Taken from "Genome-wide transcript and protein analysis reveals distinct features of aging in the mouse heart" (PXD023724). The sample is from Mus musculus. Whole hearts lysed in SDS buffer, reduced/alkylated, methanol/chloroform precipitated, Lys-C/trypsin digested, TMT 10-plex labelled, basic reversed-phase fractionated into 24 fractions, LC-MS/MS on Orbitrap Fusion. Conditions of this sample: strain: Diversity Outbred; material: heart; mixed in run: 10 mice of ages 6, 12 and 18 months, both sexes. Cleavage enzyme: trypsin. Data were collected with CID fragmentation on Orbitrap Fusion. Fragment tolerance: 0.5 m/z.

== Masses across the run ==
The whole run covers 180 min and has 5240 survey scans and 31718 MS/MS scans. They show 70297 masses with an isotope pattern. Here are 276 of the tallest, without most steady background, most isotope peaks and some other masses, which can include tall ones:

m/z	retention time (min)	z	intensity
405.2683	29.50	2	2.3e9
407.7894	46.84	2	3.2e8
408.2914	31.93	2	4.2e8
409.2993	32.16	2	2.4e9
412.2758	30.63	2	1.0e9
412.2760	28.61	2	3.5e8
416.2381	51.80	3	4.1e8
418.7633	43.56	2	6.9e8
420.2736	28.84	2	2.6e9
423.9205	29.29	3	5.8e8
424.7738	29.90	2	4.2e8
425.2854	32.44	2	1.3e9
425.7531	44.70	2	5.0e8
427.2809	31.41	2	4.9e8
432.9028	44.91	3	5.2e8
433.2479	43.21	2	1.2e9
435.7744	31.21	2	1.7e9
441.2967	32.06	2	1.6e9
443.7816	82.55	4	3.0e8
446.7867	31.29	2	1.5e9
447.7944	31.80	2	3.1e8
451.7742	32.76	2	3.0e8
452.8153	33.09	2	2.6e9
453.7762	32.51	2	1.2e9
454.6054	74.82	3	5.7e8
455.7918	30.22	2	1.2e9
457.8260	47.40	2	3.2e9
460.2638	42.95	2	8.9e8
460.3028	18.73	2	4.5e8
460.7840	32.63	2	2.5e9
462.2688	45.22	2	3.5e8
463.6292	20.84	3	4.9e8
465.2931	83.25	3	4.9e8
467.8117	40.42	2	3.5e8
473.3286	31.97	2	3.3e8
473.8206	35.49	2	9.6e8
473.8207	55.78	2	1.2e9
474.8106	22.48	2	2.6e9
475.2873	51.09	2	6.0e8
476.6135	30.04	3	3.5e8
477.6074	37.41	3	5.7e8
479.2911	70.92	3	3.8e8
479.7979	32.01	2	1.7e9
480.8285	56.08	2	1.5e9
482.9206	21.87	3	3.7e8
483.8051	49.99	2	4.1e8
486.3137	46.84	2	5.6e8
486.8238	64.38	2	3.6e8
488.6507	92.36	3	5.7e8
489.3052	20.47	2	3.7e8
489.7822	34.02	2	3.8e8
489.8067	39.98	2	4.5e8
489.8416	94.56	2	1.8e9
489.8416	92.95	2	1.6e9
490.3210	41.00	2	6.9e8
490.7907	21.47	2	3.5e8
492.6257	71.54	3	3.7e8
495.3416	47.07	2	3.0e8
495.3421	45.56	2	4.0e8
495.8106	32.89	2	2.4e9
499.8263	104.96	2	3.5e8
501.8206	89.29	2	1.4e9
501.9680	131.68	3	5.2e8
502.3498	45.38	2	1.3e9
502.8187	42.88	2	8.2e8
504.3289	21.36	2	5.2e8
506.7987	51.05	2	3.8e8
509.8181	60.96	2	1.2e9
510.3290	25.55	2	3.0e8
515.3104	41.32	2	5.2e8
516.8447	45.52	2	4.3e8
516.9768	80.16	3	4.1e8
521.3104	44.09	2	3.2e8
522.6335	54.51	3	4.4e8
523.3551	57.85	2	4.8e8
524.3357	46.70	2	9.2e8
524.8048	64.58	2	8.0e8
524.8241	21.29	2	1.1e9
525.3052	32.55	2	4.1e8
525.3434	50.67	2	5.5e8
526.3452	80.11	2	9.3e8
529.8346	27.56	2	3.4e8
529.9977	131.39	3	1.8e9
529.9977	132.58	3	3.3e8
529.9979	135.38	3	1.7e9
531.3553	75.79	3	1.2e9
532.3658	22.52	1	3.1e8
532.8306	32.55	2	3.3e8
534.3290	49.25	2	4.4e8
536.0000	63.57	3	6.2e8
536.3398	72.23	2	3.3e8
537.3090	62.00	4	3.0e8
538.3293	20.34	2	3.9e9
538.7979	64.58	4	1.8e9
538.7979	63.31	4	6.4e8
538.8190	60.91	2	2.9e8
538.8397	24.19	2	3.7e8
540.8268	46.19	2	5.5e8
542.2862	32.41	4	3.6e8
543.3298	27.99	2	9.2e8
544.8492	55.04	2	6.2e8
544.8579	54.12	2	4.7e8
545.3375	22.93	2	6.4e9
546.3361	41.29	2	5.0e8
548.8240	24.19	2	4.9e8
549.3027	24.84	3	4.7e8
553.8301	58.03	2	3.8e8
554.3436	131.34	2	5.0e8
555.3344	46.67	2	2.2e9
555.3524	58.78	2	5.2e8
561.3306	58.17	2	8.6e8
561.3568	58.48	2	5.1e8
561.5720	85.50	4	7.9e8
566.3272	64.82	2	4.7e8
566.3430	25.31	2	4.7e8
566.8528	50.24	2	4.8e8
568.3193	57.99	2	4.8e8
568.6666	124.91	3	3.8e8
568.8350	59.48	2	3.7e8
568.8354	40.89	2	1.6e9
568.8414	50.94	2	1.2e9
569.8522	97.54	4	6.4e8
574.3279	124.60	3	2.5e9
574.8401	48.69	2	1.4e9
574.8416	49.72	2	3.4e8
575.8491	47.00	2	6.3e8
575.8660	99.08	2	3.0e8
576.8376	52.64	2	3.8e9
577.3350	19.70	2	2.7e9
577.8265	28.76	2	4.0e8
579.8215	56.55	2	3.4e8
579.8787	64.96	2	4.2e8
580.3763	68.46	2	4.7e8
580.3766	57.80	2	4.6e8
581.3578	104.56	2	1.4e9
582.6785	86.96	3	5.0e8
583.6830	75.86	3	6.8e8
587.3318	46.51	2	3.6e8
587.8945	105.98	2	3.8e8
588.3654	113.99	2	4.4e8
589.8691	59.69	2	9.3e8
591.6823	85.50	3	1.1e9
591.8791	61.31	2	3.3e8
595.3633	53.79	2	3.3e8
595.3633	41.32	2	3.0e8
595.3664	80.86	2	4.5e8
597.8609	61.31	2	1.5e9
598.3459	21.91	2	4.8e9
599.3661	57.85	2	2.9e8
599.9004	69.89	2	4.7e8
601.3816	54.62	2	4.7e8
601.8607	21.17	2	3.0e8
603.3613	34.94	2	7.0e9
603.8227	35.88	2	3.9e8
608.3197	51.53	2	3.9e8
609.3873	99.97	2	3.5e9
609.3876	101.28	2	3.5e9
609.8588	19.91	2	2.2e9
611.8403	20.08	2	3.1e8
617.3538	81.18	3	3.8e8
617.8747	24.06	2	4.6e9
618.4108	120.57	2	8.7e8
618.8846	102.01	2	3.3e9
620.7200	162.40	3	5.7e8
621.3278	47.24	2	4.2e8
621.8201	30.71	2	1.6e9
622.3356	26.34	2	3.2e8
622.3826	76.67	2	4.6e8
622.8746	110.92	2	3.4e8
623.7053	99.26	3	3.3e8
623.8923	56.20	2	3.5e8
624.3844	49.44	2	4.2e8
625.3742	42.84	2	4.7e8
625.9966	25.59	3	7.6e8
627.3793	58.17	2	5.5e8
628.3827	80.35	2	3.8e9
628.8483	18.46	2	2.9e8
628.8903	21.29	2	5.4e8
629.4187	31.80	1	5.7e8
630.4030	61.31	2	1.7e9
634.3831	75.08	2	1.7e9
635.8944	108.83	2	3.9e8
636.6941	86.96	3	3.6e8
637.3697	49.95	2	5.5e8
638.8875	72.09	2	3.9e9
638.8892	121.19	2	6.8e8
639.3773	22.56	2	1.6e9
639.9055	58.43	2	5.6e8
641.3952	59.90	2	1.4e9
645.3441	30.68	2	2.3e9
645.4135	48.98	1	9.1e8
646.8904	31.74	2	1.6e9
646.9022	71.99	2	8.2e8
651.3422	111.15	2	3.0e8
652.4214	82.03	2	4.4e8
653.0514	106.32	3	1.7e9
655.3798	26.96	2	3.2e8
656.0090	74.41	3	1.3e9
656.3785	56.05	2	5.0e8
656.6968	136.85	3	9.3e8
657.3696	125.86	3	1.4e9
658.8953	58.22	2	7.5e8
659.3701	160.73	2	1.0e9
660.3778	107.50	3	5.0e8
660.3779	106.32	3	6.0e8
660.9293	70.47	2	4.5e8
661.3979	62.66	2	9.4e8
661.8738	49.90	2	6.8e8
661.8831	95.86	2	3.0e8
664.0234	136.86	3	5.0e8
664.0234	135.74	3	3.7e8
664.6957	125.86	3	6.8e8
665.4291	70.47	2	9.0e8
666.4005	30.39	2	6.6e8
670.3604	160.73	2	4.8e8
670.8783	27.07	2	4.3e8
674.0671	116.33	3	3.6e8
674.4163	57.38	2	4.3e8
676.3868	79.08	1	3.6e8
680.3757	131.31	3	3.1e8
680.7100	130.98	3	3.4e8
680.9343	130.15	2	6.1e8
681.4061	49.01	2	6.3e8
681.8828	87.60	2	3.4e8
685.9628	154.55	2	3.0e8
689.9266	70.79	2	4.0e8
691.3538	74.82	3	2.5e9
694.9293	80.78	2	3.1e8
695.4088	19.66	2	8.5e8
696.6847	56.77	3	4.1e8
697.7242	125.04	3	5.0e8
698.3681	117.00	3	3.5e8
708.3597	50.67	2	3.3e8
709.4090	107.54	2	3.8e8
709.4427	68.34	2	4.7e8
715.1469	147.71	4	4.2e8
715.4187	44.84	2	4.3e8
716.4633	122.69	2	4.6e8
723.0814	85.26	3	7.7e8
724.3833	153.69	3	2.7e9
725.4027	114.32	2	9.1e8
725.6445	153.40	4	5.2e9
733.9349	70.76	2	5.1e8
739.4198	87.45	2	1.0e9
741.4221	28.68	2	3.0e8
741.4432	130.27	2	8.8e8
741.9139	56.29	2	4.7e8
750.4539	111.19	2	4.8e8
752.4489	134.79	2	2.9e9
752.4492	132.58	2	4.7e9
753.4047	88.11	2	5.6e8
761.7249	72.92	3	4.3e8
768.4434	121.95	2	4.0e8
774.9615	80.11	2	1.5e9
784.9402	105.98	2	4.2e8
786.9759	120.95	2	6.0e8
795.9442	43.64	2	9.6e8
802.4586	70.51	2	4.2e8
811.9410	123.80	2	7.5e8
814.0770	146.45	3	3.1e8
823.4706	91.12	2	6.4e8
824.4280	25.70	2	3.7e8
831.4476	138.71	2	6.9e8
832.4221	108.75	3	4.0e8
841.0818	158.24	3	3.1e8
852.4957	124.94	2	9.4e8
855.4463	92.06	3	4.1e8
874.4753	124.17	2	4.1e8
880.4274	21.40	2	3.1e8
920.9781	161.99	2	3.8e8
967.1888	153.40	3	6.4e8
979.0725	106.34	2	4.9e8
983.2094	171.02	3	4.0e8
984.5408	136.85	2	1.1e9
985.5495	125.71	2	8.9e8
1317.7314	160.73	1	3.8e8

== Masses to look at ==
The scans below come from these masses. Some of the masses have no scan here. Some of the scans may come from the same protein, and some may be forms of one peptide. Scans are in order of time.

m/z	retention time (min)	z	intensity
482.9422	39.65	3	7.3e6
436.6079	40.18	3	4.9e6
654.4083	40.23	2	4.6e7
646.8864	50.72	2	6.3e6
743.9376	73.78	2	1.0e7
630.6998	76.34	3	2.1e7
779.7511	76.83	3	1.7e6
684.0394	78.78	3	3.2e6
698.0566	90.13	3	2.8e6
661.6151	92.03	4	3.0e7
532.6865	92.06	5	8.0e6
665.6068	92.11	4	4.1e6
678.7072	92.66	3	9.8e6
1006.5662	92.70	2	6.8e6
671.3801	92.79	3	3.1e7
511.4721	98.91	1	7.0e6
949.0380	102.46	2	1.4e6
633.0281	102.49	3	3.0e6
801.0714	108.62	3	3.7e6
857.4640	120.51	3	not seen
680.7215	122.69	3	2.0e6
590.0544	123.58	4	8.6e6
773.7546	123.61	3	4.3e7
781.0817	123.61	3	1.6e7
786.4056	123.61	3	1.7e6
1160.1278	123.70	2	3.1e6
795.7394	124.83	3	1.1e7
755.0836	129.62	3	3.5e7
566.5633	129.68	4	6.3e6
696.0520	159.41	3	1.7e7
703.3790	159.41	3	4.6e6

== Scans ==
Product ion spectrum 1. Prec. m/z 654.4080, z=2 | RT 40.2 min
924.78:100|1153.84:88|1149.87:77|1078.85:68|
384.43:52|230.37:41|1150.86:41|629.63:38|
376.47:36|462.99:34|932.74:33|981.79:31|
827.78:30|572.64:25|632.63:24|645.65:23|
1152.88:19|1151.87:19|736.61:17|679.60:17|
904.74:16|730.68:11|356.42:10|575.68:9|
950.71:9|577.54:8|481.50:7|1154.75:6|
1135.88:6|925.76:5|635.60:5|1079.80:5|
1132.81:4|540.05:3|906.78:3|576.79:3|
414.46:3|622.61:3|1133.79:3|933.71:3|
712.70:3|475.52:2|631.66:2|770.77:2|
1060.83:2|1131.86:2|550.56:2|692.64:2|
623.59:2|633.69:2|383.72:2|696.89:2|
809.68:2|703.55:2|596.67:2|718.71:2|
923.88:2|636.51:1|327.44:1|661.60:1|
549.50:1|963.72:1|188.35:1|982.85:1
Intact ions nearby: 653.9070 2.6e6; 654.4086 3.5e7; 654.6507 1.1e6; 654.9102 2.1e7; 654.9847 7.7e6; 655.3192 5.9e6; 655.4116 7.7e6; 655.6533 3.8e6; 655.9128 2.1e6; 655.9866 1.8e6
Peak identities:
| m/z | ion |
|---|---|
| 376.47 | y1 +K[TMT6plex] |
| 475.52 | y2 +V |
| 572.64 | y3 +P |
| 629.63 | y4 +G |
| 730.68 | y5 +T |
| 827.78 | y6 +P |
| 414.46 | y6^2 |
| 924.78 | y7 +P |
| 462.99 | y7^2 |
| 981.79 | y8 +G |
| 327.44 | b1 +[TMT6plex]-P |
| 384.43 | b2 +G |
| 481.50 | b3 +P |
| 679.60 | b5 +PT |
| 736.61 | b6 +G |
| 932.74 | b8 +PV |
| 712.70 | y5-H2O |
| 809.68 | y6-H2O |
| 906.78 | y7-H2O |
| 661.60 | b5-H2O |
| 356.42 | a2 |
| 550.56 | a4 |
| 904.74 | a8 |
| 645.65 | precursor-H2O^2 |
| 925.76 | y7 iso1 |
| 933.71 | b8 iso1 |
| 982.85 | y8 iso1 |
Proposed peptide: [TMT6plex]-PGPPTGPVK[TMT6plex]
How sure: 99%
Close rivals: none in contention
Protein: Titin (Ttn, A2ASS6)

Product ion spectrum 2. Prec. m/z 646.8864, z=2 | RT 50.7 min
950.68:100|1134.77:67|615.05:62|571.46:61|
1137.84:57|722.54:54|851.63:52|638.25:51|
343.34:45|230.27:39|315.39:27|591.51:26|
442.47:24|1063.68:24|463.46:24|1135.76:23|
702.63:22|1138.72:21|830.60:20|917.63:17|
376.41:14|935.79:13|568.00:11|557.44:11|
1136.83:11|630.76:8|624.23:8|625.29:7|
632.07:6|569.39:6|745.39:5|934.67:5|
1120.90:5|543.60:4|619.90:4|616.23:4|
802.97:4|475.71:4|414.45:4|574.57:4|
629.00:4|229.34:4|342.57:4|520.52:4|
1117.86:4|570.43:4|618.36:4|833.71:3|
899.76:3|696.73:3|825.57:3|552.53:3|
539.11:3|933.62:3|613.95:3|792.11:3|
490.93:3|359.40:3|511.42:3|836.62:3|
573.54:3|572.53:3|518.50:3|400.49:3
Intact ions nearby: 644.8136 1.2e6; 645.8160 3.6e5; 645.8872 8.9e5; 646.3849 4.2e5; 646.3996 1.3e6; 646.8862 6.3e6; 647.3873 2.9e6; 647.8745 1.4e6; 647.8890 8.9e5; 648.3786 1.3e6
Peak identities:
| m/z | ion |
|---|---|
| 376.41 | y1 +K[TMT6plex] |
| 463.46 | y2 +S |
| 591.51 | y3 +Q |
| 722.54 | y4 +M |
| 851.63 | y5 +E |
| 950.68 | y6 +V |
| 343.34 | b1 +[TMT6plex]-I |
| 442.47 | b2 +V |
| 571.46 | b3 +E |
| 702.63 | b4 +M |
| 830.60 | b5 +Q |
| 917.63 | b6 +S |
| 359.40 | y1-NH3 |
| 573.54 | y3-H2O |
| 574.57 | y3-NH3 |
| 933.62 | y6-NH3 |
| 899.76 | b6-H2O |
| 315.39 | a1 |
| 414.45 | a2 |
| 543.60 | a3 |
| 638.25 | precursor-H2O^2 |
| 572.53 | b3 iso1 |
Proposed peptide: [TMT6plex]-IVEMQSK[TMT6plex]
How sure: 99%
Close rivals: none in contention
Protein: Titin (Ttn, A2ASS6)

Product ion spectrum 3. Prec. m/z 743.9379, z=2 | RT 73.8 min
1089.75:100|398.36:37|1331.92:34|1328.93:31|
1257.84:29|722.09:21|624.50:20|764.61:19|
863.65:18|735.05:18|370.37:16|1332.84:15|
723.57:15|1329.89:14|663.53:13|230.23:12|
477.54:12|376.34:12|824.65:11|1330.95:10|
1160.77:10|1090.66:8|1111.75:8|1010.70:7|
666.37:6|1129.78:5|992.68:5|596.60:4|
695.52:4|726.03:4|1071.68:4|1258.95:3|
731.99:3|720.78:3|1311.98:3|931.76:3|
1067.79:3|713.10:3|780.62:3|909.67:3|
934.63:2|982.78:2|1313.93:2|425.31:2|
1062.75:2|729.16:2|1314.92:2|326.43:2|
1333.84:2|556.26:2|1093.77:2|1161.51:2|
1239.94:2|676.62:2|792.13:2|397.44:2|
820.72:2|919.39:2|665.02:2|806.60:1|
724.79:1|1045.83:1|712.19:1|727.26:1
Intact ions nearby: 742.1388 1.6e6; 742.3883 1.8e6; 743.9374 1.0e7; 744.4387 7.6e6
Peak identities:
| m/z | ion |
|---|---|
| 376.34 | y1 +K[TMT6plex] |
| 477.54 | y2 +T |
| 663.53 | y3 +W |
| 764.61 | y4 +T |
| 863.65 | y5 +V |
| 1089.75 | y7 +PE |
| 1160.77 | y8 +A |
| 398.36 | b2 +[TMT6plex]-PA |
| 624.50 | b4 +PE |
| 723.57 | b5 +V |
| 824.65 | b6 +T |
| 1010.70 | b7 +W |
| 1111.75 | b8 +T |
| 1071.68 | y7-H2O |
| 806.60 | b6-H2O |
| 370.37 | a2 |
| 695.52 | a5 |
| 982.78 | a7 |
| 735.05 | precursor-H2O^2 |
| 1090.66 | y7 iso1 |
Proposed peptide: [TMT6plex]-PAPEVTWTK[TMT6plex]
How sure: 99%
Close rivals: none in contention
Protein: Titin (Ttn, A2ASS6)

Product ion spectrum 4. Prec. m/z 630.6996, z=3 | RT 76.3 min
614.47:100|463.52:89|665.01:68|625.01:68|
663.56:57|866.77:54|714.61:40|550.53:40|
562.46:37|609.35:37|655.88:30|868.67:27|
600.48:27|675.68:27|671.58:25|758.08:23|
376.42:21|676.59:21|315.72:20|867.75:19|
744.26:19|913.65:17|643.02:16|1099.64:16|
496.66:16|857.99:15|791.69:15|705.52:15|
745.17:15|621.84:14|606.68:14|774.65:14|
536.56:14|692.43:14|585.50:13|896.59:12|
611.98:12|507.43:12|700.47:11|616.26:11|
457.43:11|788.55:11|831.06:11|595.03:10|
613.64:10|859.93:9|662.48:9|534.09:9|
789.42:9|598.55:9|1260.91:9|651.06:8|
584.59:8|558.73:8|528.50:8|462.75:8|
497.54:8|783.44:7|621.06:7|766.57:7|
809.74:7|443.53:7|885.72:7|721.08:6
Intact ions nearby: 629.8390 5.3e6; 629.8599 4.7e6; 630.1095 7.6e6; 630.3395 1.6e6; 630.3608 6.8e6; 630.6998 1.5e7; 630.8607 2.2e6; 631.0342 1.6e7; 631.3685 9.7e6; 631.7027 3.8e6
Peak identities:
| m/z | ion |
|---|---|
| 376.42 | y1 +K[TMT6plex] |
| 463.52 | y2 +S |
| 562.46 | y3 +V |
| 663.56 | y4 +T |
| 791.69 | y5 +Q |
| 1260.91 | y9 |
| 766.57 | y11^2 +RN[Deamidated] |
| 315.72 | b3^2 +[TMT6plex]-ERN[Deamidated] |
| 913.65 | b6 +GIL |
| 457.43 | b6^2 |
| 1099.64 | b7 +W |
| 550.53 | b7^2 |
| 614.47 | b8^2 +Q |
| 665.01 | b9^2 +T |
| 714.61 | b10^2 +V |
| 783.44 | b5-NH3 |
| 655.88 | b9-H2O^2 |
| 705.52 | b10-H2O^2 |
| 885.72 | a6 |
| 625.01 | precursor-H2O^3 |
Proposed peptide: [TMT6plex]-ERN[Deamidated]GILWQTVSK[TMT6plex]
How sure: 98%
Close rivals: none in contention
Protein: Titin (Ttn, A2ASS6)

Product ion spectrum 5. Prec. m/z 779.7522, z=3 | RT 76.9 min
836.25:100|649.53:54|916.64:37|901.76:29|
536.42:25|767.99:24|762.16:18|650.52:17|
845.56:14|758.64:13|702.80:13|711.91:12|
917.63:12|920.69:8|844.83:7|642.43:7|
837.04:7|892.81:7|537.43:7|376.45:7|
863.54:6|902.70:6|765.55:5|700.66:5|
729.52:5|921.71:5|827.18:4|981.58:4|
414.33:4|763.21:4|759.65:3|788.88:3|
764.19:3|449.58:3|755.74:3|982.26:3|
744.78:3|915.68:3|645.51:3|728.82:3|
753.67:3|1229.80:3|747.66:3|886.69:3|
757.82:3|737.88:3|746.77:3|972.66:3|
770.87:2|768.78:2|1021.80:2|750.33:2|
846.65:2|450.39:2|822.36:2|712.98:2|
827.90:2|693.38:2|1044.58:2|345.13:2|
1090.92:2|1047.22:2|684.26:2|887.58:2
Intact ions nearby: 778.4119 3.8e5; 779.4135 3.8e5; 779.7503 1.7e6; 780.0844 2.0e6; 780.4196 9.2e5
Peak identities:
| m/z | ion |
|---|---|
| 376.45 | y1 +K[TMT6plex] |
| 536.42 | y2 +C[Carbamidomethyl] |
| 649.53 | y3 +I |
| 920.69 | y6 +GTI |
| 1021.80 | y7 +T |
| 645.51 | b5 |
| 758.64 | b6 +I |
| 845.56 | b7 +S |
| 916.64 | b8 +A |
| 1229.80 | b11 +PSE |
| 901.76 | b17^2 |
| 981.58 | b18^2 +C[Carbamidomethyl] |
| 836.25 | b16-H2O^2 |
| 702.80 | y11-H2O^2 or y11-NH3^2 |
| 537.43 | y2 iso1 |
| 650.52 | y3 iso1 |
| 759.65 | b6 iso1 |
| 917.63 | b8 iso1 |
| 921.71 | y6 iso1 |
Proposed peptide: [TMT6plex]-N[Deamidated]TAGAISAPSESTGTIIC[Carbamidomethyl]K[TMT6plex]
How sure: 98%
Close rivals: none in contention
Protein: Titin (Ttn, A2ASS6)

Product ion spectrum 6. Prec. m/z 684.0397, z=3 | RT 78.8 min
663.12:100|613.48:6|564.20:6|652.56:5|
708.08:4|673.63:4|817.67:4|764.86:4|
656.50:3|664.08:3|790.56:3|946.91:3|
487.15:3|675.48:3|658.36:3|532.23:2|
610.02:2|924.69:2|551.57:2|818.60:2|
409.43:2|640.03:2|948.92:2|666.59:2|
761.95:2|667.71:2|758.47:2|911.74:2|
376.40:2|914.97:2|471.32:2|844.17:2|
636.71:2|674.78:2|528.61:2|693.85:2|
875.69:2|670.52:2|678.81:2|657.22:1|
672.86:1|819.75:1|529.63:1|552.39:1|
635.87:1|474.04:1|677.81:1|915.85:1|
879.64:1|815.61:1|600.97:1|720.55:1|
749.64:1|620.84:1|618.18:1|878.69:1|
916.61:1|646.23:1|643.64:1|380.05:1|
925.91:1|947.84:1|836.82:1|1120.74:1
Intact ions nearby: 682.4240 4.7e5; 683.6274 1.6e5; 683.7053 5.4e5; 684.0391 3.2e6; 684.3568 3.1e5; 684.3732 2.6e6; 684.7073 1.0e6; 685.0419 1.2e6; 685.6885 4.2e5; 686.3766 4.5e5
Peak identities:
| m/z | ion |
|---|---|
| 761.95 | y12^2 |
| 790.56 | y13^2 +G |
| 610.02 | b11^2 |
| 658.36 | b12^2 +P |
| 708.08 | b13^2 +V |
Proposed peptide: [TMT6plex]-AGIGPPSDASNPVLM[Oxidation]K[TMT6plex] and a sodium ion in place of a proton (+21.982 Da), position not fixed by the fragments
How sure: 35%
Close rivals: none in contention
Protein: Titin (Ttn, A2ASS6), if the peptide is right

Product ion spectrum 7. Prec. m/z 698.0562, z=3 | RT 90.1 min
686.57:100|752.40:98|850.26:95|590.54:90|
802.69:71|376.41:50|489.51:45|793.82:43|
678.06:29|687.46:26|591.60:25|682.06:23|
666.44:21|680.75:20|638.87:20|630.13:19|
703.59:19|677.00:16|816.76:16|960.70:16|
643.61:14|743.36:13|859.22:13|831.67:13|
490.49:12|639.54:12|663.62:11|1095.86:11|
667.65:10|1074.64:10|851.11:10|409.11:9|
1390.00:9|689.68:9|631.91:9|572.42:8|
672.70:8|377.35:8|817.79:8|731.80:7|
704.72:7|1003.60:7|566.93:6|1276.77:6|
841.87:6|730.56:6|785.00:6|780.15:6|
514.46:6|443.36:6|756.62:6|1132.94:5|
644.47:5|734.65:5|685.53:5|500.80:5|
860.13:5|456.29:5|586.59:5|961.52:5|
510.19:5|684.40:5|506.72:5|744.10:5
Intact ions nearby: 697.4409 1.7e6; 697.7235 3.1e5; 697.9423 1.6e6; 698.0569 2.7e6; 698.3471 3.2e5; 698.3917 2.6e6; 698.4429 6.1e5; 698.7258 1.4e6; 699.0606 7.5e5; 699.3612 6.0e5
Peak identities:
| m/z | ion |
|---|---|
| 376.41 | y1 +K[TMT6plex] |
| 489.51 | y2 +I |
| 590.54 | y3 +T |
| 703.59 | y4 +L |
| 816.76 | y5 +L |
| 409.11 | y5^2 |
| 510.19 | y7^2 +N[Deamidated]S |
| 1132.94 | y8 +N |
| 566.93 | y8^2 |
| 682.06 | y10^2 +TE |
| 443.36 | b2 +[TMT6plex]-VN |
| 514.46 | b3 +A |
| 643.61 | b4 +E |
| 730.56 | b5 +S |
| 831.67 | b6 +T |
| 960.70 | b7 +E |
| 1074.64 | b8 +N |
| 1276.77 | b10 +N[Deamidated]S |
| 638.87 | b10^2 |
| 802.69 | b13^2 +LLT |
| 859.22 | b14^2 +I |
| 685.53 | y4-H2O |
| 586.59 | b9-H2O^2 |
| 630.13 | b10-H2O^2 |
| 793.82 | b13-H2O^2 |
| 850.26 | b14-H2O^2 |
| 686.57 | b11-H2O^2 or y4-NH3 |
| 377.35 | y1 iso1 |
| 490.49 | y2 iso1 |
| 591.60 | y3 iso1 |
| 644.47 | b4 iso1 |
| 704.72 | y4 iso1 |
| 817.79 | y5 iso1 |
| 961.52 | b7 iso1 |
Proposed peptide: [TMT6plex]-VNAESTENN[Deamidated]SLLTIK[TMT6plex]
How sure: 75%
Close rivals: [TMT6plex]-VNAESTEN[Deamidated]NSLLTIK[TMT6plex] (20%)
The peaks do not settle the modification site.
Protein: Titin (Ttn, A2ASS6)

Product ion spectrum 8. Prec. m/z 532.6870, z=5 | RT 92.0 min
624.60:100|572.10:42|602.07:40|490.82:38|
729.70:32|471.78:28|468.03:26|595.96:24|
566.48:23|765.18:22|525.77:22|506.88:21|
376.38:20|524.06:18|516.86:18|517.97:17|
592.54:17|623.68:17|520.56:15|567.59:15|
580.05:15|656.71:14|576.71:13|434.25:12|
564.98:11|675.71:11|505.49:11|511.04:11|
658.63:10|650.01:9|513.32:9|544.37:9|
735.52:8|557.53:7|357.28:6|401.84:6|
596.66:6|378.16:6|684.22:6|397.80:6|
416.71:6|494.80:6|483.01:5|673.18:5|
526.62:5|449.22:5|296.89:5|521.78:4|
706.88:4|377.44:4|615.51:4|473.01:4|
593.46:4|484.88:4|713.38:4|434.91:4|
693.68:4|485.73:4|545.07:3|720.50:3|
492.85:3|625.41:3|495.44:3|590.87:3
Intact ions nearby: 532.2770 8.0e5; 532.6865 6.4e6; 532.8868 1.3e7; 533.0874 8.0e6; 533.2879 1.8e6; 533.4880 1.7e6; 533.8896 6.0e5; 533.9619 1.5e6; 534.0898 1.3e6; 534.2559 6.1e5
Peak identities:
| m/z | ion |
|---|---|
| 376.38 | y1 +K[TMT6plex] |
| 505.49 | y2 +E |
| 592.54 | y3 +S |
| 516.86 | y7^2 |
| 566.48 | y8^2 +V |
| 602.07 | y9^2 +A |
| 658.63 | y10^2 +L |
| 706.88 | y11^2 +P |
| 735.52 | y12^2 +G |
| 713.38 | b4 |
| 434.25 | b6^2 +PG |
| 595.96 | b9^2 +PPE |
| 624.60 | b10^2 +G |
| 729.70 | b12^2 +PL |
| 765.18 | b13^2 +A |
| 377.44 | y1 iso1 |
| 593.46 | y3 iso1 |
Proposed peptide: [TMT6plex]-VLDRPGPPEGPLAVSDVTSEK[TMT6plex] with a calcium ion in place of two protons (+37.947 Da) (unlocalised)
How sure: 90%
Close rivals: none in contention
Protein: Titin (Ttn, A2ASS6)

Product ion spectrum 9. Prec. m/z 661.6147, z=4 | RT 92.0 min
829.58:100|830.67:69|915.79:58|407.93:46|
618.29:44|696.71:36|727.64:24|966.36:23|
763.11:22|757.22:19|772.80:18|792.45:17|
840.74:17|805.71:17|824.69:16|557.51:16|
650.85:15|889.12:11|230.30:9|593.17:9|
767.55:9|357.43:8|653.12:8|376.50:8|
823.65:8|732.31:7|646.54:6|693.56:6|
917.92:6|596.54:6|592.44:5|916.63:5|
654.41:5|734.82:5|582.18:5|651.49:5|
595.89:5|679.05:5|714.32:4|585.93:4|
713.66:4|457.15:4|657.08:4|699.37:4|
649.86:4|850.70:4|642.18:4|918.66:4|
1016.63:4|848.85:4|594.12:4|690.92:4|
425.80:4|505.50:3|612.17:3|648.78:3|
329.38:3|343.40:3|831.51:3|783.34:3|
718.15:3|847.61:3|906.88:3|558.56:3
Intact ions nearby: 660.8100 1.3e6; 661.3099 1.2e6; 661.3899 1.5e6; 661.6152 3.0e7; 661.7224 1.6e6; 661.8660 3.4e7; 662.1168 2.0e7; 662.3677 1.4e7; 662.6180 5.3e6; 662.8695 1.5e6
Peak identities: -
Proposed peptide: unidentified

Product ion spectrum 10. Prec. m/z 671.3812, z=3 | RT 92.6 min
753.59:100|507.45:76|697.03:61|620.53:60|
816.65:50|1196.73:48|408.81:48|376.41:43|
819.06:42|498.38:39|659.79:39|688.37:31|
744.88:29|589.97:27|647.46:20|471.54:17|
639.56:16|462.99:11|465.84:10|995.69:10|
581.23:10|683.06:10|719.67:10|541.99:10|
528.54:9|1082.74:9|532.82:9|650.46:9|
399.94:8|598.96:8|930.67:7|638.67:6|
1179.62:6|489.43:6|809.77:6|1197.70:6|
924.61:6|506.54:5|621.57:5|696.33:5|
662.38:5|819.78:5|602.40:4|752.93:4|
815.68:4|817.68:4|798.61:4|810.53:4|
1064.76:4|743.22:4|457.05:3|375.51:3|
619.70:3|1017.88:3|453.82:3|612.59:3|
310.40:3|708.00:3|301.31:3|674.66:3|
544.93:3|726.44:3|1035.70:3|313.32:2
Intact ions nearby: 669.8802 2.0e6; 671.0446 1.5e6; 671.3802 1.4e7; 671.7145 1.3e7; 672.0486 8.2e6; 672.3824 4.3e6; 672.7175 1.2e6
Peak identities:
| m/z | ion |
|---|---|
| 376.41 | y1 +K[TMT6plex] |
| 507.45 | y2 +M |
| 620.53 | y3 +L |
| 719.67 | y4 +V |
| 816.65 | y5 +P |
| 408.81 | y5^2 |
| 930.67 | y6 +N |
| 465.84 | y6^2 |
| 544.93 | y8^2 +AS |
| 743.22 | y12^2 |
| 301.31 | b1 +[TMT6plex]-A |
| 471.54 | b3 +GI |
| 528.54 | b4 +G |
| 924.61 | b8 |
| 462.99 | b8^2 |
| 995.69 | b9 +A |
| 498.38 | b9^2 |
| 1082.74 | b10 +S |
| 541.99 | b10^2 |
| 1196.73 | b11 +N |
| 598.96 | b11^2 |
| 647.46 | b12^2 +P |
| 697.03 | b13^2 +V |
| 753.59 | b14^2 +L |
| 819.06 | b15^2 +M |
| 798.61 | y5-H2O |
| 1064.76 | b10-H2O |
| 532.82 | b10-H2O^2 |
| 589.97 | b11-H2O^2 |
| 621.57 | y3 iso1 |
| 817.68 | y5 iso1 |
| 1197.70 | b11 iso1 |
Proposed peptide: [TMT6plex]-AGIGPPSDASNPVLMK[TMT6plex]
How sure: 99%
Close rivals: none in contention
Protein: Titin (Ttn, A2ASS6)

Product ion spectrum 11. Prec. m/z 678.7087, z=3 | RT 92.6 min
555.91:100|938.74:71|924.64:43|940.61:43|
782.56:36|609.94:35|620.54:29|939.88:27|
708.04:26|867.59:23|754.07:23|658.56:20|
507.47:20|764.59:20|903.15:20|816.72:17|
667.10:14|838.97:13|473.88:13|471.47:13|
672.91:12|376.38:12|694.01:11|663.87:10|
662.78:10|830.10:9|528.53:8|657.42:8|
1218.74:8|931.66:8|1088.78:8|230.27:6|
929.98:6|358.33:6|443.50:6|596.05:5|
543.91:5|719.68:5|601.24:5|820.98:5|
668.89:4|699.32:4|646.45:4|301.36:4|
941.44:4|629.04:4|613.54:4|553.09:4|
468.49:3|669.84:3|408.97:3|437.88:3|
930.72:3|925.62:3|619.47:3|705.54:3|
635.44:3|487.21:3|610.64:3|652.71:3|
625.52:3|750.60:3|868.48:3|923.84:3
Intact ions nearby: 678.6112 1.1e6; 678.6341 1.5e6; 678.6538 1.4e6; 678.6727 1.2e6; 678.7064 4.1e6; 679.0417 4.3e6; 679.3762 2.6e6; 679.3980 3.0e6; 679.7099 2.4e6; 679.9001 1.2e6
Against scan 10, the neutral mass is about 21.98 Da heavier. The peaks in common include scan 10's b4, y1, y2, y3, y4, y5, y5^2 and y6. Moved by the same mass, divided by the ion's charge: that scan's b8^2 to 473.88, b10^2 to 553.09, b11 to 1218.74, b11^2 to 609.94, b12^2 to 658.56.
Peak identities:
| m/z | ion |
|---|---|
| 376.38 | y1 +K[TMT6plex] |
| 507.47 | y2 +M |
| 620.54 | y3 +L |
| 719.68 | y4 +V |
| 816.72 | y5 +P |
| 408.97 | y5^2 |
| 930.72 | y6 +N |
| 1088.78 | y8 +AS |
| 613.54 | y9^2 +D[Cation:Na] |
| 754.07 | y12^2 +PPS |
| 782.56 | y13^2 +G |
| 838.97 | y14^2 +I |
| 867.59 | y15^2 +G |
| 301.36 | b1 +[TMT6plex]-A |
| 358.33 | b2 +G |
| 471.47 | b3 +I |
| 528.53 | b4 +G |
| 625.52 | b5 +P |
| 473.88 | b8^2 +PSD[Cation:Na] |
| 553.09 | b10^2 +AS |
| 1218.74 | b11 +N |
| 609.94 | b11^2 |
| 658.56 | b12^2 +P |
| 708.04 | b13^2 +V |
| 764.59 | b14^2 +L |
| 543.91 | b10-H2O^2 |
| 443.50 | a3 |
| 830.10 | b15^2 or y14-H2O^2 |
| 672.91 | precursor-H2O^3 |
Proposed peptide: [TMT6plex]-AGIGPPSDASNPVLMK[TMT6plex] with a sodium ion in place of a proton (+21.982 Da) (unlocalised)
How sure: 90%
Close rivals: none in contention
Protein: Titin (Ttn, A2ASS6)

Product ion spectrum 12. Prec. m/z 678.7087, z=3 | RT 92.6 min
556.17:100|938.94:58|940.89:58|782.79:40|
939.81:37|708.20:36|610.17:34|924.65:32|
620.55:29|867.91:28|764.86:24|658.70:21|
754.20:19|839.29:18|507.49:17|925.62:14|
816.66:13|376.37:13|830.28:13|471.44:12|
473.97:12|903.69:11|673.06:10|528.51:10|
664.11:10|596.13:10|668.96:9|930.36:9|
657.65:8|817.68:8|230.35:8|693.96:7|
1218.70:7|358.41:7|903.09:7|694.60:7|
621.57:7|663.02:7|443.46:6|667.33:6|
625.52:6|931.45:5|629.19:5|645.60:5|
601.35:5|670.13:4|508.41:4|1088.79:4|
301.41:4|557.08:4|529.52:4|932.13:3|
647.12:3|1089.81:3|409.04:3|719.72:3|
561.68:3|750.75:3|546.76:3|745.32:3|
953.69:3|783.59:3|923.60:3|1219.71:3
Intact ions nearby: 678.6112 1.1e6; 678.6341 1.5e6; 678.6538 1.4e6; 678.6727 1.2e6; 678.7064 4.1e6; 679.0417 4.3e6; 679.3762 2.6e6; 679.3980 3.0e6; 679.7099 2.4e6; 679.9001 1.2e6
Peak identities: -
Proposed peptide: no reliable match

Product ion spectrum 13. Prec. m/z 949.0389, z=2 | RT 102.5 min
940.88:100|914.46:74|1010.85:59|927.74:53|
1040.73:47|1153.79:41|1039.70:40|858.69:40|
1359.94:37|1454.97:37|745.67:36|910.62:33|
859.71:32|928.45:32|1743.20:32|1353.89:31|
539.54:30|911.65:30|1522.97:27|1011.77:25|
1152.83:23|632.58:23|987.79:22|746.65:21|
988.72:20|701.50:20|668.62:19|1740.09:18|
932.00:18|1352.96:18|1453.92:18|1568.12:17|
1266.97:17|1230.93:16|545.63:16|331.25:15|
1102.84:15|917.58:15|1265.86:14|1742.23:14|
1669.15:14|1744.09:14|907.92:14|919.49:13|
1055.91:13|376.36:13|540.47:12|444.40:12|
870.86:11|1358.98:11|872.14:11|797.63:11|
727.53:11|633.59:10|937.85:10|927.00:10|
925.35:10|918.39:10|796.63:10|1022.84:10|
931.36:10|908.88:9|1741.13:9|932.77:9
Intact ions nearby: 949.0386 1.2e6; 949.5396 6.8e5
Peak identities:
| m/z | ion |
|---|---|
| 376.36 | y1 +K[TMT6plex] |
| 539.54 | y2 +Y |
| 668.62 | y3 +E |
| 796.63 | y4 +Q |
| 910.62 | y5 +N |
| 1039.70 | y6 +E |
| 1152.83 | y7 +I |
| 1265.86 | y8 +L |
| 1352.96 | y9 +S |
| 1453.92 | y10 +T |
| 331.25 | b1 +[TMT6plex]-T |
| 444.40 | b2 +I |
| 545.63 | b3 +T |
| 632.58 | b4 +S |
| 745.67 | b5 +L |
| 858.69 | b6 +I |
| 987.79 | b7 +E |
| 1358.98 | b10 +NQE |
| 727.53 | y10^2 or b5-H2O |
| 540.47 | y2 iso1 |
| 633.59 | b4 iso1 |
| 746.65 | b5 iso1 |
Proposed peptide: [TMT6plex]-TITSLIENQEYK[TMT6plex]
How sure: 99%
Close rivals: none in contention
Protein: Titin (Ttn, A2ASS6)

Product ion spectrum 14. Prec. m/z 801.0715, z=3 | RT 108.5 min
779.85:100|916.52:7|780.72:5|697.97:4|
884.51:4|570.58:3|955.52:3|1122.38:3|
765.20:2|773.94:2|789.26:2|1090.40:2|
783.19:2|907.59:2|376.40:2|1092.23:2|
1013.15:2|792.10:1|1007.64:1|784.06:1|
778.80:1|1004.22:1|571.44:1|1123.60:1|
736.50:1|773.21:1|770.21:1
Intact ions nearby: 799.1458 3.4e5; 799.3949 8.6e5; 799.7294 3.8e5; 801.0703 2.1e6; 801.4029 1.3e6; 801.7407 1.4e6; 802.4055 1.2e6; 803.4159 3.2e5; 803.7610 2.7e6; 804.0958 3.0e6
Peak identities:
| m/z | ion |
|---|---|
| 570.58 | y3 +PPK[TMT6plex] |
| 697.97 | y10^2 |
| 955.52 | y15^2 |
| 916.52 | b14^2 |
| 571.44 | y3 iso1 |
Proposed peptide: [TMT6plex]-M[Oxidation]DEVTADSVTLSWEPPK[TMT6plex] with a sodium ion in place of a proton (+21.982 Da); the site is not settled
How sure: 40%
Close rivals: none in contention
Protein: Titin (Ttn, A2ASS6), if the peptide is right

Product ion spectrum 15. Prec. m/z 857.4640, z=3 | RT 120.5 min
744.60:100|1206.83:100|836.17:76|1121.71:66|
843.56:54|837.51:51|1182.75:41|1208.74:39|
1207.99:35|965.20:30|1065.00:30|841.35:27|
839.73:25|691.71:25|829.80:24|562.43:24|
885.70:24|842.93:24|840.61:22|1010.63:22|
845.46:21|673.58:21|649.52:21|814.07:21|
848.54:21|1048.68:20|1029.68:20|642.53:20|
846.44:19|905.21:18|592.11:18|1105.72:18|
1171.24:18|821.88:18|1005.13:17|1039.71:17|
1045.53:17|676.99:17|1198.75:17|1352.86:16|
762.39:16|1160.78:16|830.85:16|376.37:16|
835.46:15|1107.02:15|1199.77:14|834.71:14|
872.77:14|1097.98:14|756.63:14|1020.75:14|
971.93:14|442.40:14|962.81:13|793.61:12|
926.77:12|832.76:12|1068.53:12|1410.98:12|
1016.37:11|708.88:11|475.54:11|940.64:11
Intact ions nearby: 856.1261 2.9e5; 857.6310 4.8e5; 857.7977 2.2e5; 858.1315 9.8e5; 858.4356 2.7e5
Peak identities:
| m/z | ion |
|---|---|
| 376.37 | y1 +K[TMT6plex] |
| 475.54 | y2 +V |
| 562.43 | y3 +S |
| 1182.75 | y9 |
| 592.11 | y9^2 |
| 1352.86 | y11 +GL |
| 676.99 | y11^2 |
| 762.39 | y13^2 +GI |
| 965.20 | y16^2 +NEY |
| 1029.68 | y17^2 +E |
| 1121.71 | y19^2 +LA |
| 442.40 | b2 +[TMT6plex]-VL |
| 642.53 | b4 +AE |
| 756.63 | b5 +N |
| 1105.72 | b8 +EYG |
| 1005.13 | b17^2 |
| 1039.71 | b18-H2O^2 |
| 834.71 | b14-H2O^2 or y14-H2O^2 |
| 843.56 | y14^2 or b14^2 |
| 885.70 | y6 or b6 |
| 1020.75 | y17-H2O^2 or a7 |
| 1048.68 | b7 or b18^2 |
Proposed peptide: [TMT6plex]-VLAENEYGIGLPAETAESVK[TMT6plex] with a sodium ion in place of a proton (+21.982 Da); the site is not settled
How sure: 90%
Close rivals: none in contention
Protein: Titin (Ttn, A2ASS6)

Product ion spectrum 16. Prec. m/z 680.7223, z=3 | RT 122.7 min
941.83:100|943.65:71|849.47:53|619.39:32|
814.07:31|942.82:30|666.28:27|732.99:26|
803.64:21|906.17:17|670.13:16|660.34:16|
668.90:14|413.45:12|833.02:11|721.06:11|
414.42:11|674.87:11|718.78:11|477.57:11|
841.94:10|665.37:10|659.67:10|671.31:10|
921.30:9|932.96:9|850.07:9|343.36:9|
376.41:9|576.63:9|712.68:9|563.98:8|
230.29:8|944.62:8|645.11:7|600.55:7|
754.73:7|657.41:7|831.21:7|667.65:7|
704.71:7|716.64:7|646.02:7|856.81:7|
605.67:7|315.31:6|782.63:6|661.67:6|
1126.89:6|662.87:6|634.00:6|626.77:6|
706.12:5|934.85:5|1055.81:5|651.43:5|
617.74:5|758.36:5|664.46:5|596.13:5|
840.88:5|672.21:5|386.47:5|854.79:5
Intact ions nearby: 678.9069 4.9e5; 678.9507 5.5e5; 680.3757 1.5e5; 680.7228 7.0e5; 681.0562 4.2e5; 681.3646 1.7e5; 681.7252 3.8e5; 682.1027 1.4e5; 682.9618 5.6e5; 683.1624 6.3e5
Peak identities:
| m/z | ion |
|---|---|
| 376.41 | y1 +K[TMT6plex] |
| 477.57 | y2 +T |
| 576.63 | y3 +V |
| 704.71 | y4 +Q |
| 803.64 | y5 +V |
| 1055.81 | y7 +TE[Cation:Na] |
| 1126.89 | y8 +A |
| 563.98 | y8^2 |
| 721.06 | y11^2 +TNV |
| 814.07 | y12^2 +W |
| 849.47 | y13^2 +A |
| 343.36 | b1 +[TMT6plex]-L |
| 600.55 | b3 +AW |
| 619.39 | b9^2 |
| 668.90 | b10^2 +V |
| 732.99 | b11^2 +Q |
| 782.63 | b12^2 +V |
| 833.02 | b13^2 +T |
| 315.31 | a1 |
| 386.47 | a2 |
| 674.87 | precursor-H2O^3 |
Proposed peptide: [TMT6plex]-LAWTNVATEVQVTK[TMT6plex], carrying a sodium ion in place of a proton (+21.982 Da) at an undetermined site
How sure: 90%
Close rivals: none in contention
Protein: Titin (Ttn, A2ASS6)

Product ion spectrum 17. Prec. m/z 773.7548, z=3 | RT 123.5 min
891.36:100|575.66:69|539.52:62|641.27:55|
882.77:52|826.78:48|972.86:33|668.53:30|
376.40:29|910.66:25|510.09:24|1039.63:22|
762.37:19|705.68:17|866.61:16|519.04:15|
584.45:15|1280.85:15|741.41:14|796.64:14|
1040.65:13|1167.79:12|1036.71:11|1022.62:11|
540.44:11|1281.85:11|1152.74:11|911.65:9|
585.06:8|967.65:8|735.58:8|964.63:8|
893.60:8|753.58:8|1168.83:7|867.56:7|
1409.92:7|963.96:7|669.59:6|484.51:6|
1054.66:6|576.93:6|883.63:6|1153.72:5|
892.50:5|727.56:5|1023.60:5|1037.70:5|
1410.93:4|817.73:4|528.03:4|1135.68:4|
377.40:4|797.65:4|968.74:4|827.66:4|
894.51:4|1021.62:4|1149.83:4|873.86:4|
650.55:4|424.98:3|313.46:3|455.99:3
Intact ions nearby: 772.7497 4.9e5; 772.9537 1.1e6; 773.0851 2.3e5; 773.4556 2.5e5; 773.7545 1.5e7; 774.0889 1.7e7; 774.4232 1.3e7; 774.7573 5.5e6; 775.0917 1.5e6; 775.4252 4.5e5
Compared with scan 13, the neutral mass is about 422.18 Da heavier. Shared peaks include that scan's y1, y2, y3, y4, y5, y6 and y7. Moved by the same mass: that scan's b2 to 866.61 (b6 here), b3 to 967.65 (b7 here), b4 to 1054.66 (b8 here), b5 to 1167.79 (b9 here), b6 to 1280.85 (b10 here).
Peak identities:
| m/z | ion |
|---|---|
| 376.40 | y1 +K[TMT6plex] |
| 539.52 | y2 +Y |
| 668.53 | y3 +E |
| 796.64 | y4 +Q |
| 910.66 | y5 +N |
| 455.99 | y5^2 |
| 1039.63 | y6 +E |
| 1152.74 | y7 +I |
| 576.93 | y7^2 |
| 727.56 | y10^2 +TSL |
| 866.61 | b6 |
| 967.65 | b7 +T |
| 1054.66 | b8 +S |
| 528.03 | b8^2 |
| 1167.79 | b9 +L |
| 584.45 | b9^2 |
| 1280.85 | b10 +I |
| 641.27 | b10^2 |
| 1409.92 | b11 +E |
| 705.68 | b11^2 |
| 762.37 | b12^2 +N |
| 826.78 | b13^2 +Q |
| 891.36 | b14^2 +E |
| 972.86 | b15^2 +Y |
| 650.55 | y3-H2O |
| 893.60 | y5-NH3 |
| 1021.62 | y6-H2O |
| 1022.62 | y6-NH3 |
| 1135.68 | y7-NH3 |
| 735.58 | b5-H2O |
| 1036.71 | b8-H2O |
| 519.04 | b8-H2O^2 |
| 1149.83 | b9-H2O |
| 575.66 | b9-H2O^2 |
| 817.73 | b13-H2O^2 |
| 377.40 | y1 iso1 |
| 540.44 | y2 iso1 |
| 669.59 | y3 iso1 |
| 797.65 | y4 iso1 |
| 867.56 | b6 iso1 |
| 894.51 | y5-NH3 iso1 |
| 911.65 | y5 iso1 |
| 968.74 | b7 iso1 |
| 1023.60 | y6-NH3 iso1 |
| 1037.70 | b8-H2O iso1 |
| 1040.65 | y6 iso1 |
| 1153.72 | y7 iso1 |
| 1168.83 | b9 iso1 |
| 1281.85 | b10 iso1 |
| 1410.93 | b11 iso1 |
Proposed peptide: [TMT6plex]-ATSYTITSLIENQEYK[TMT6plex]
How sure: 99%
Close rivals: none in contention
Protein: Titin (Ttn, A2ASS6)

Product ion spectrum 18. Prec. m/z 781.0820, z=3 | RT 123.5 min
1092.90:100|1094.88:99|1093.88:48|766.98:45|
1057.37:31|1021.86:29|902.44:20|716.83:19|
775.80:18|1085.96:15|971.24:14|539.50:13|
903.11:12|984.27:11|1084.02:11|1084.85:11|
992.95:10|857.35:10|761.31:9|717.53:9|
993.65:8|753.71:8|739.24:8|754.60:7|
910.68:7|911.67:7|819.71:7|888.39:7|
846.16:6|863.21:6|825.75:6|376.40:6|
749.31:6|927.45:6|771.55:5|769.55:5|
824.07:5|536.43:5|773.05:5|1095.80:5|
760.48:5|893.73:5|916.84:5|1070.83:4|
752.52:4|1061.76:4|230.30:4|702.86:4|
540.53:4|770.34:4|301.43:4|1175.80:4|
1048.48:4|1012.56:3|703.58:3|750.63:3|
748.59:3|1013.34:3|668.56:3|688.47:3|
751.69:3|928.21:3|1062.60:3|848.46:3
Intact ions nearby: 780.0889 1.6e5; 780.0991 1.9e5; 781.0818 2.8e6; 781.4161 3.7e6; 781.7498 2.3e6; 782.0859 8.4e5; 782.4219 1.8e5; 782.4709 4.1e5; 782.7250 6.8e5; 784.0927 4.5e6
Peak identities:
| m/z | ion |
|---|---|
| 376.40 | y1 +K[TMT6plex] |
| 539.50 | y2 +Y |
| 668.56 | y3 +E |
| 910.68 | y5 +NQ |
| 1061.76 | y6 +E[Cation:Na] |
| 301.43 | b1 +[TMT6plex]-A |
| 753.71 | b5 |
| 716.83 | b11^2 |
| 902.44 | b14^2 +NQE |
| 540.53 | y2 iso1 |
| 1062.60 | y6 iso1 |
Proposed peptide: [TMT6plex]-ATSYTITSLIENQEYK[TMT6plex], carrying a sodium ion in place of a proton (+21.982 Da) at an undetermined site
How sure: 40%
Close rivals: none in contention
Protein: Titin (Ttn, A2ASS6), if the peptide is right

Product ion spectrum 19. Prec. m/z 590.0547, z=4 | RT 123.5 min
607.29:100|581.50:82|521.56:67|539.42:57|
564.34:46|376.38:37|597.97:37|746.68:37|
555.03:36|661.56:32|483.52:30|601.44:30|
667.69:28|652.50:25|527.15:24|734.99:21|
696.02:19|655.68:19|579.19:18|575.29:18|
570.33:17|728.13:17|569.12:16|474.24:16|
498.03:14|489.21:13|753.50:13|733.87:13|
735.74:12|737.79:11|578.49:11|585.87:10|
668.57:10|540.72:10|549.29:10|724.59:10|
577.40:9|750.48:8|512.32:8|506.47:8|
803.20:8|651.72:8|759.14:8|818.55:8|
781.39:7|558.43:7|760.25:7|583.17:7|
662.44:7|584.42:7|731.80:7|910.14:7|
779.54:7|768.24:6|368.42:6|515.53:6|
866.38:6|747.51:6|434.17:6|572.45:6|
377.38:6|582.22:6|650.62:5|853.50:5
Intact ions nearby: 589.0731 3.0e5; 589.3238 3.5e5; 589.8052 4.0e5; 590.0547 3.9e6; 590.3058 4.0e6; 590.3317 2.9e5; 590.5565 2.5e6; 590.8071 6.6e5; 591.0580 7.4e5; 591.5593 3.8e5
Relative to scan 17, this peptide measures about 37.95 Da heavier. Shared peaks include that scan's b9^2, y1 and y2. Shifted by that mass, divided by the ion's charge: scan 17's b11^2 to 724.59, b14^2 to 910.14, y10^2 to 746.68.
Peak identities:
| m/z | ion |
|---|---|
| 376.38 | y1 +K[TMT6plex] |
| 539.42 | y2 +Y |
| 696.02 | y9^2 |
| 746.68 | y10^2 +T |
| 803.20 | y11^2 +I |
| 853.50 | y12^2 +T |
| 489.21 | b3 +[TMT6plex]-ATS |
| 753.50 | b5 +YT |
| 584.42 | b9^2 |
| 724.59 | b11^2 +IE[Cation:Ca] |
| 910.14 | b14^2 +NQE |
| 779.54 | y4-NH3 |
| 652.50 | b4 or y8^2 |
| 585.87 | precursor-H2O^4 |
| 377.38 | y1 iso1 |
Proposed peptide: [TMT6plex]-ATSYTITSLIENQEYK[TMT6plex], carrying a calcium ion in place of two protons (+37.947 Da) at an undetermined site
How sure: 90%
Close rivals: none in contention
Protein: Titin (Ttn, A2ASS6)

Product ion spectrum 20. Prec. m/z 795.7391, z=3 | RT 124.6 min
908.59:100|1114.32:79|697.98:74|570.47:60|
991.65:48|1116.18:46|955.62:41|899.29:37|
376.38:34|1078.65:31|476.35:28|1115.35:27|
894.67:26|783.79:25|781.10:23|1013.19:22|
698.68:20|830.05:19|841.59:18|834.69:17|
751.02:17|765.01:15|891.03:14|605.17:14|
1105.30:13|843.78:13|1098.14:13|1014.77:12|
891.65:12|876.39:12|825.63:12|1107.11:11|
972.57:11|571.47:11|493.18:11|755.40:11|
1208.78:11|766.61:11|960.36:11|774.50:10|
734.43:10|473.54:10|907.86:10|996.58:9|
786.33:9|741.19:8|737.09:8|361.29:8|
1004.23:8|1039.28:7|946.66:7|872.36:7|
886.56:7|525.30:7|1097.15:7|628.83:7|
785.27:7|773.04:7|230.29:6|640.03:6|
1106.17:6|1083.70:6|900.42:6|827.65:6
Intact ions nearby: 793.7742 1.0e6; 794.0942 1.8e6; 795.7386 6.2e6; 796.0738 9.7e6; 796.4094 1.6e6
Peak identities:
| m/z | ion |
|---|---|
| 376.38 | y1 +K[TMT6plex] |
| 473.54 | y2 +P |
| 570.47 | y3 +P |
| 1208.78 | y8 |
| 605.17 | y8^2 |
| 697.98 | y10^2 +SV |
| 755.40 | y11^2 +D |
| 841.59 | y13^2 +TA |
| 891.03 | y14^2 +V |
| 955.62 | y15^2 +E |
| 1013.19 | y16^2 +D |
| 361.29 | b1 +[TMT6plex]-M |
| 476.35 | b2 +D |
| 876.39 | b6 |
| 991.65 | b7 +D |
| 1078.65 | b8 +S |
| 640.03 | b10^2 +VT |
| 908.59 | b14^2 |
| 946.66 | y15-H2O^2 |
| 1004.23 | y16-H2O^2 |
| 996.58 | b16-H2O^2 |
| 571.47 | y3 iso1 |
Proposed peptide: [TMT6plex]-MDEVTADSVTLSWEPPK[TMT6plex] with a sodium ion in place of a proton (+21.982 Da); the site is not settled
How sure: 90%
Close rivals: none in contention
Protein: Titin (Ttn, A2ASS6)

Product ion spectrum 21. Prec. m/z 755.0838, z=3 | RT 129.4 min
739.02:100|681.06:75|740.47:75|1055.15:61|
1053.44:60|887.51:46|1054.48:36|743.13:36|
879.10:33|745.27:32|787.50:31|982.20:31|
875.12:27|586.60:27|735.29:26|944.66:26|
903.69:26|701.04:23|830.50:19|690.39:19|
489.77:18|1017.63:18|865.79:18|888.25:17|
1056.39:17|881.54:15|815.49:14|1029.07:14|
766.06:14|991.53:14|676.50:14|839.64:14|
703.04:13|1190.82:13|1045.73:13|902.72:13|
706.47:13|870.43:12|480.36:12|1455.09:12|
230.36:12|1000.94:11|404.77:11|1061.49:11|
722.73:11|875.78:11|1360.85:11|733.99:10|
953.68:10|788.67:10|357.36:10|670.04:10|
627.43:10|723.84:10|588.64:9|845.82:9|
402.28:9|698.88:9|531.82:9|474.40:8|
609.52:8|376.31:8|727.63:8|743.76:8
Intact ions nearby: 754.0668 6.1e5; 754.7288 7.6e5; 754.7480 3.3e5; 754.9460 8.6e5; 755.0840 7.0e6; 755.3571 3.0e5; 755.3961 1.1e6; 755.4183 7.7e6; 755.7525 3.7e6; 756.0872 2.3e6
Peak identities:
| m/z | ion |
|---|---|
| 376.31 | y1 +K[TMT6plex] |
| 586.60 | y3 +PI |
| 787.50 | y6 +GGS |
| 902.72 | y7 +D |
| 1053.44 | y8 +E[Cation:Na] |
| 1360.85 | y11 +PPL |
| 681.06 | y11^2 |
| 875.12 | y14^2 +TWT |
| 982.20 | y16^2 +TL |
| 402.28 | b2 +[TMT6plex]-AT |
| 903.69 | b6 |
| 739.02 | b11^2 |
| 839.64 | b14^2 +GGS |
| 888.25 | b15^2 +P |
| 944.66 | b16^2 +I |
| 722.73 | y12-H2O^2 |
| 879.10 | b15-H2O^2 |
| 788.67 | y6 iso1 |
| 1054.48 | y8 iso1 |
Proposed peptide: [TMT6plex]-ATLTWTPPLEDGGSPIK[TMT6plex] and a sodium ion in place of a proton (+21.982 Da), position not fixed by the fragments
How sure: 90%
Close rivals: none in contention
Protein: Titin (Ttn, A2ASS6)

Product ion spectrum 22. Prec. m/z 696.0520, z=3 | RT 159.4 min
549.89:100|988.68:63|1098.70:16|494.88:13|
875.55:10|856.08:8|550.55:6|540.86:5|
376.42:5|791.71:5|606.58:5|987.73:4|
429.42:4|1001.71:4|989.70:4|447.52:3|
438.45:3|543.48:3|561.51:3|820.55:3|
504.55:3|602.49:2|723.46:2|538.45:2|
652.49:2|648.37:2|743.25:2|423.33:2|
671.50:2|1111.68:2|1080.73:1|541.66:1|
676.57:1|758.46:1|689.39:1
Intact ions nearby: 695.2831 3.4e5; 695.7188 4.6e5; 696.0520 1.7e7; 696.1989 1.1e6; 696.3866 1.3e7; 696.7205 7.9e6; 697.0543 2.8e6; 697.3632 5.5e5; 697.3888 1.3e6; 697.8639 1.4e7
Peak identities:
| m/z | ion |
|---|---|
| 376.42 | y1 +K[TMT6plex] |
| 447.52 | y2 +A |
| 504.55 | y3 +G |
| 561.51 | y4 +G |
| 1001.71 | y8 |
| 1098.70 | y9 +P |
| 549.89 | y9^2 |
| 606.58 | y10^2 +L |
| 602.49 | b3 +[TMT6plex]-C[Carbamidomethyl]VL |
| 875.55 | b5 +SW |
| 988.68 | b6 +L |
| 494.88 | b6^2 |
| 820.55 | b13^2 |
| 856.08 | b14^2 +A |
| 429.42 | y2-H2O |
| 989.70 | b6 iso1 |
Proposed peptide: [TMT6plex]-C[Carbamidomethyl]VLSWLPPLDDGGAK[TMT6plex]
How sure: 99%
Close rivals: none in contention
Protein: Titin (Ttn, A2ASS6)

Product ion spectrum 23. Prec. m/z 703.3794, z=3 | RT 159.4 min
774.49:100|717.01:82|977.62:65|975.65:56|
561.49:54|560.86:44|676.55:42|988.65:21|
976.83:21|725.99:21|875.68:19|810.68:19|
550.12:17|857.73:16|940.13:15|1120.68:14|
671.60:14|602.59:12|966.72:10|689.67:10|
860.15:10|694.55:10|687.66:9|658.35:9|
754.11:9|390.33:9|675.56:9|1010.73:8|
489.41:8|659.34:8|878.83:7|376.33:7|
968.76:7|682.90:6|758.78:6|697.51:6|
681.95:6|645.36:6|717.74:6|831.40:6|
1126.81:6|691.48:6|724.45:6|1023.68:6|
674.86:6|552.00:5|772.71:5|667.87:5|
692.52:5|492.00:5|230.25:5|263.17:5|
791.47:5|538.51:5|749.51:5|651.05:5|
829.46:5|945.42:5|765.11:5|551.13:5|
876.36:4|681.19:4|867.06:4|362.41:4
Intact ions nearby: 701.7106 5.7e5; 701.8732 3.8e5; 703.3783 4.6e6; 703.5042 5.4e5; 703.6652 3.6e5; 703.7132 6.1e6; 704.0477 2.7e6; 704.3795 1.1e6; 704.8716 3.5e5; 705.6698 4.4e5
Against scan 22, the neutral mass is about 21.98 Da heavier. Recurring here: that scan's b3, b5, b6, y1 and y4. Shifted by that mass, divided by the ion's charge: that scan's b14^2 to 867.06, y8 to 1023.68, y9 to 1120.68, y9^2 to 560.86.
Peak identities:
| m/z | ion |
|---|---|
| 376.33 | y1 +K[TMT6plex] |
| 561.49 | y4 +GGA |
| 676.55 | y5 +D |
| 1023.68 | y8 +PLD[Cation:Na] |
| 1120.68 | y9 +P |
| 560.86 | y9^2 |
| 754.11 | y12^2 +SWL |
| 810.68 | y13^2 +L |
| 860.15 | y14^2 +V |
| 390.33 | b1 +[TMT6plex]-C[Carbamidomethyl] |
| 489.41 | b2 +V |
| 602.59 | b3 +L |
| 689.67 | b4 +S |
| 875.68 | b5 +W |
| 988.65 | b6 +L |
| 717.01 | b10^2 |
| 774.49 | b11^2 +D |
| 867.06 | b14^2 +GGA |
| 671.60 | b4-H2O |
| 362.41 | a1 |
Proposed peptide: [TMT6plex]-C[Carbamidomethyl]VLSWLPPLDDGGAK[TMT6plex] with a sodium ion in place of a proton (+21.982 Da) (unlocalised)
How sure: 90%
Close rivals: none in contention
Protein: Titin (Ttn, A2ASS6)

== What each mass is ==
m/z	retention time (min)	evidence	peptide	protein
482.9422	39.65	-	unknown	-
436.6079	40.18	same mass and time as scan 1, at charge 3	[TMT6plex]-PGPPTGPVK[TMT6plex]	Ttn
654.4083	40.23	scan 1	[TMT6plex]-PGPPTGPVK[TMT6plex]	Ttn
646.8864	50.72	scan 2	[TMT6plex]-IVEMQSK[TMT6plex]	Ttn
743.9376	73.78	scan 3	[TMT6plex]-PAPEVTWTK[TMT6plex]	Ttn
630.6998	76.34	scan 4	[TMT6plex]-ERN[Deamidated]GILWQTVSK[TMT6plex]	Ttn
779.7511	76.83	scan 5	[TMT6plex]-N[Deamidated]TAGAISAPSESTGTIIC[Carbamidomethyl]K[TMT6plex]	Ttn
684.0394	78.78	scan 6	[TMT6plex]-AGIGPPSDASNPVLM[Oxidation]K[TMT6plex] + a sodium ion in place of a proton (+21.982 Da) (site open) (only a guess)	Ttn, if the peptide is right
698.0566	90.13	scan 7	[TMT6plex]-VNAESTENN[Deamidated]SLLTIK[TMT6plex] (site uncertain)	Ttn
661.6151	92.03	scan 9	unknown	-
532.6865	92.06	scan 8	[TMT6plex]-VLDRPGPPEGPLAVSDVTSEK[TMT6plex] plus a calcium ion in place of two protons (+37.947 Da), site not determined	Ttn
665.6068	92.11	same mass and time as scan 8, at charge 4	[TMT6plex]-VLDRPGPPEGPLAVSDVTSEK[TMT6plex] + a calcium ion in place of two protons (+37.947 Da) (site open)	Ttn
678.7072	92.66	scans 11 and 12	[TMT6plex]-AGIGPPSDASNPVLMK[TMT6plex] with a sodium ion in place of a proton (+21.982 Da); the site is not settled	Ttn
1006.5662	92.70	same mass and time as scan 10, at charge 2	[TMT6plex]-AGIGPPSDASNPVLMK[TMT6plex]	Ttn
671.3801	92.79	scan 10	[TMT6plex]-AGIGPPSDASNPVLMK[TMT6plex]	Ttn
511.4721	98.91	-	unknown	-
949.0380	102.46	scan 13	[TMT6plex]-TITSLIENQEYK[TMT6plex]	Ttn
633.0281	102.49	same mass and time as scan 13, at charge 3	[TMT6plex]-TITSLIENQEYK[TMT6plex]	Ttn
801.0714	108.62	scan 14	[TMT6plex]-M[Oxidation]DEVTADSVTLSWEPPK[TMT6plex] + a sodium ion in place of a proton (+21.982 Da) (site open) (only a guess)	Ttn, if the peptide is right
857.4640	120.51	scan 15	[TMT6plex]-VLAENEYGIGLPAETAESVK[TMT6plex] and a sodium ion in place of a proton (+21.982 Da), position not fixed by the fragments	Ttn
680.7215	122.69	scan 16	[TMT6plex]-LAWTNVATEVQVTK[TMT6plex] plus a sodium ion in place of a proton (+21.982 Da), site not determined	Ttn
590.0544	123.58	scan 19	[TMT6plex]-ATSYTITSLIENQEYK[TMT6plex] with a calcium ion in place of two protons (+37.947 Da) (unlocalised)	Ttn
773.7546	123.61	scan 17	[TMT6plex]-ATSYTITSLIENQEYK[TMT6plex]	Ttn
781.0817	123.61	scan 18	[TMT6plex]-ATSYTITSLIENQEYK[TMT6plex] plus a sodium ion in place of a proton (+21.982 Da), site not determined (only a guess)	Ttn, if the peptide is right
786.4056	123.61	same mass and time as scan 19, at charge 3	[TMT6plex]-ATSYTITSLIENQEYK[TMT6plex] with a calcium ion in place of two protons (+37.947 Da) (unlocalised)	Ttn
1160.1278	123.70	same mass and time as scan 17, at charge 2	[TMT6plex]-ATSYTITSLIENQEYK[TMT6plex]	Ttn
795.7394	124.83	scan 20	[TMT6plex]-MDEVTADSVTLSWEPPK[TMT6plex] plus a sodium ion in place of a proton (+21.982 Da), site not determined	Ttn
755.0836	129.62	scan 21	[TMT6plex]-ATLTWTPPLEDGGSPIK[TMT6plex], carrying a sodium ion in place of a proton (+21.982 Da) at an undetermined site	Ttn
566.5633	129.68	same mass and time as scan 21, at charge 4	[TMT6plex]-ATLTWTPPLEDGGSPIK[TMT6plex] with a sodium ion in place of a proton (+21.982 Da) (unlocalised)	Ttn
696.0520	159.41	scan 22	[TMT6plex]-C[Carbamidomethyl]VLSWLPPLDDGGAK[TMT6plex]	Ttn
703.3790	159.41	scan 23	[TMT6plex]-C[Carbamidomethyl]VLSWLPPLDDGGAK[TMT6plex] and a sodium ion in place of a proton (+21.982 Da), position not fixed by the fragments	Ttn

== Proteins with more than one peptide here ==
- Scans 1, 2, 3, 4, 5, 7, 8, 10, 11, 13, 15, 16, 17, 19, 20, 21, 22 and 23: 15 peptides of Titin (Ttn, A2ASS6). These scans cover residues 22141-22159, 22278-22294, 22441-22456, 22593-22601, 23088-23099, 23340-23375, 23389-23402, 23602-23617, 23814-23833, 23873-23879, 23983-23997 and 24030-24055 of its 35213 residues. Scans 6, 14 and 18 may belong here too.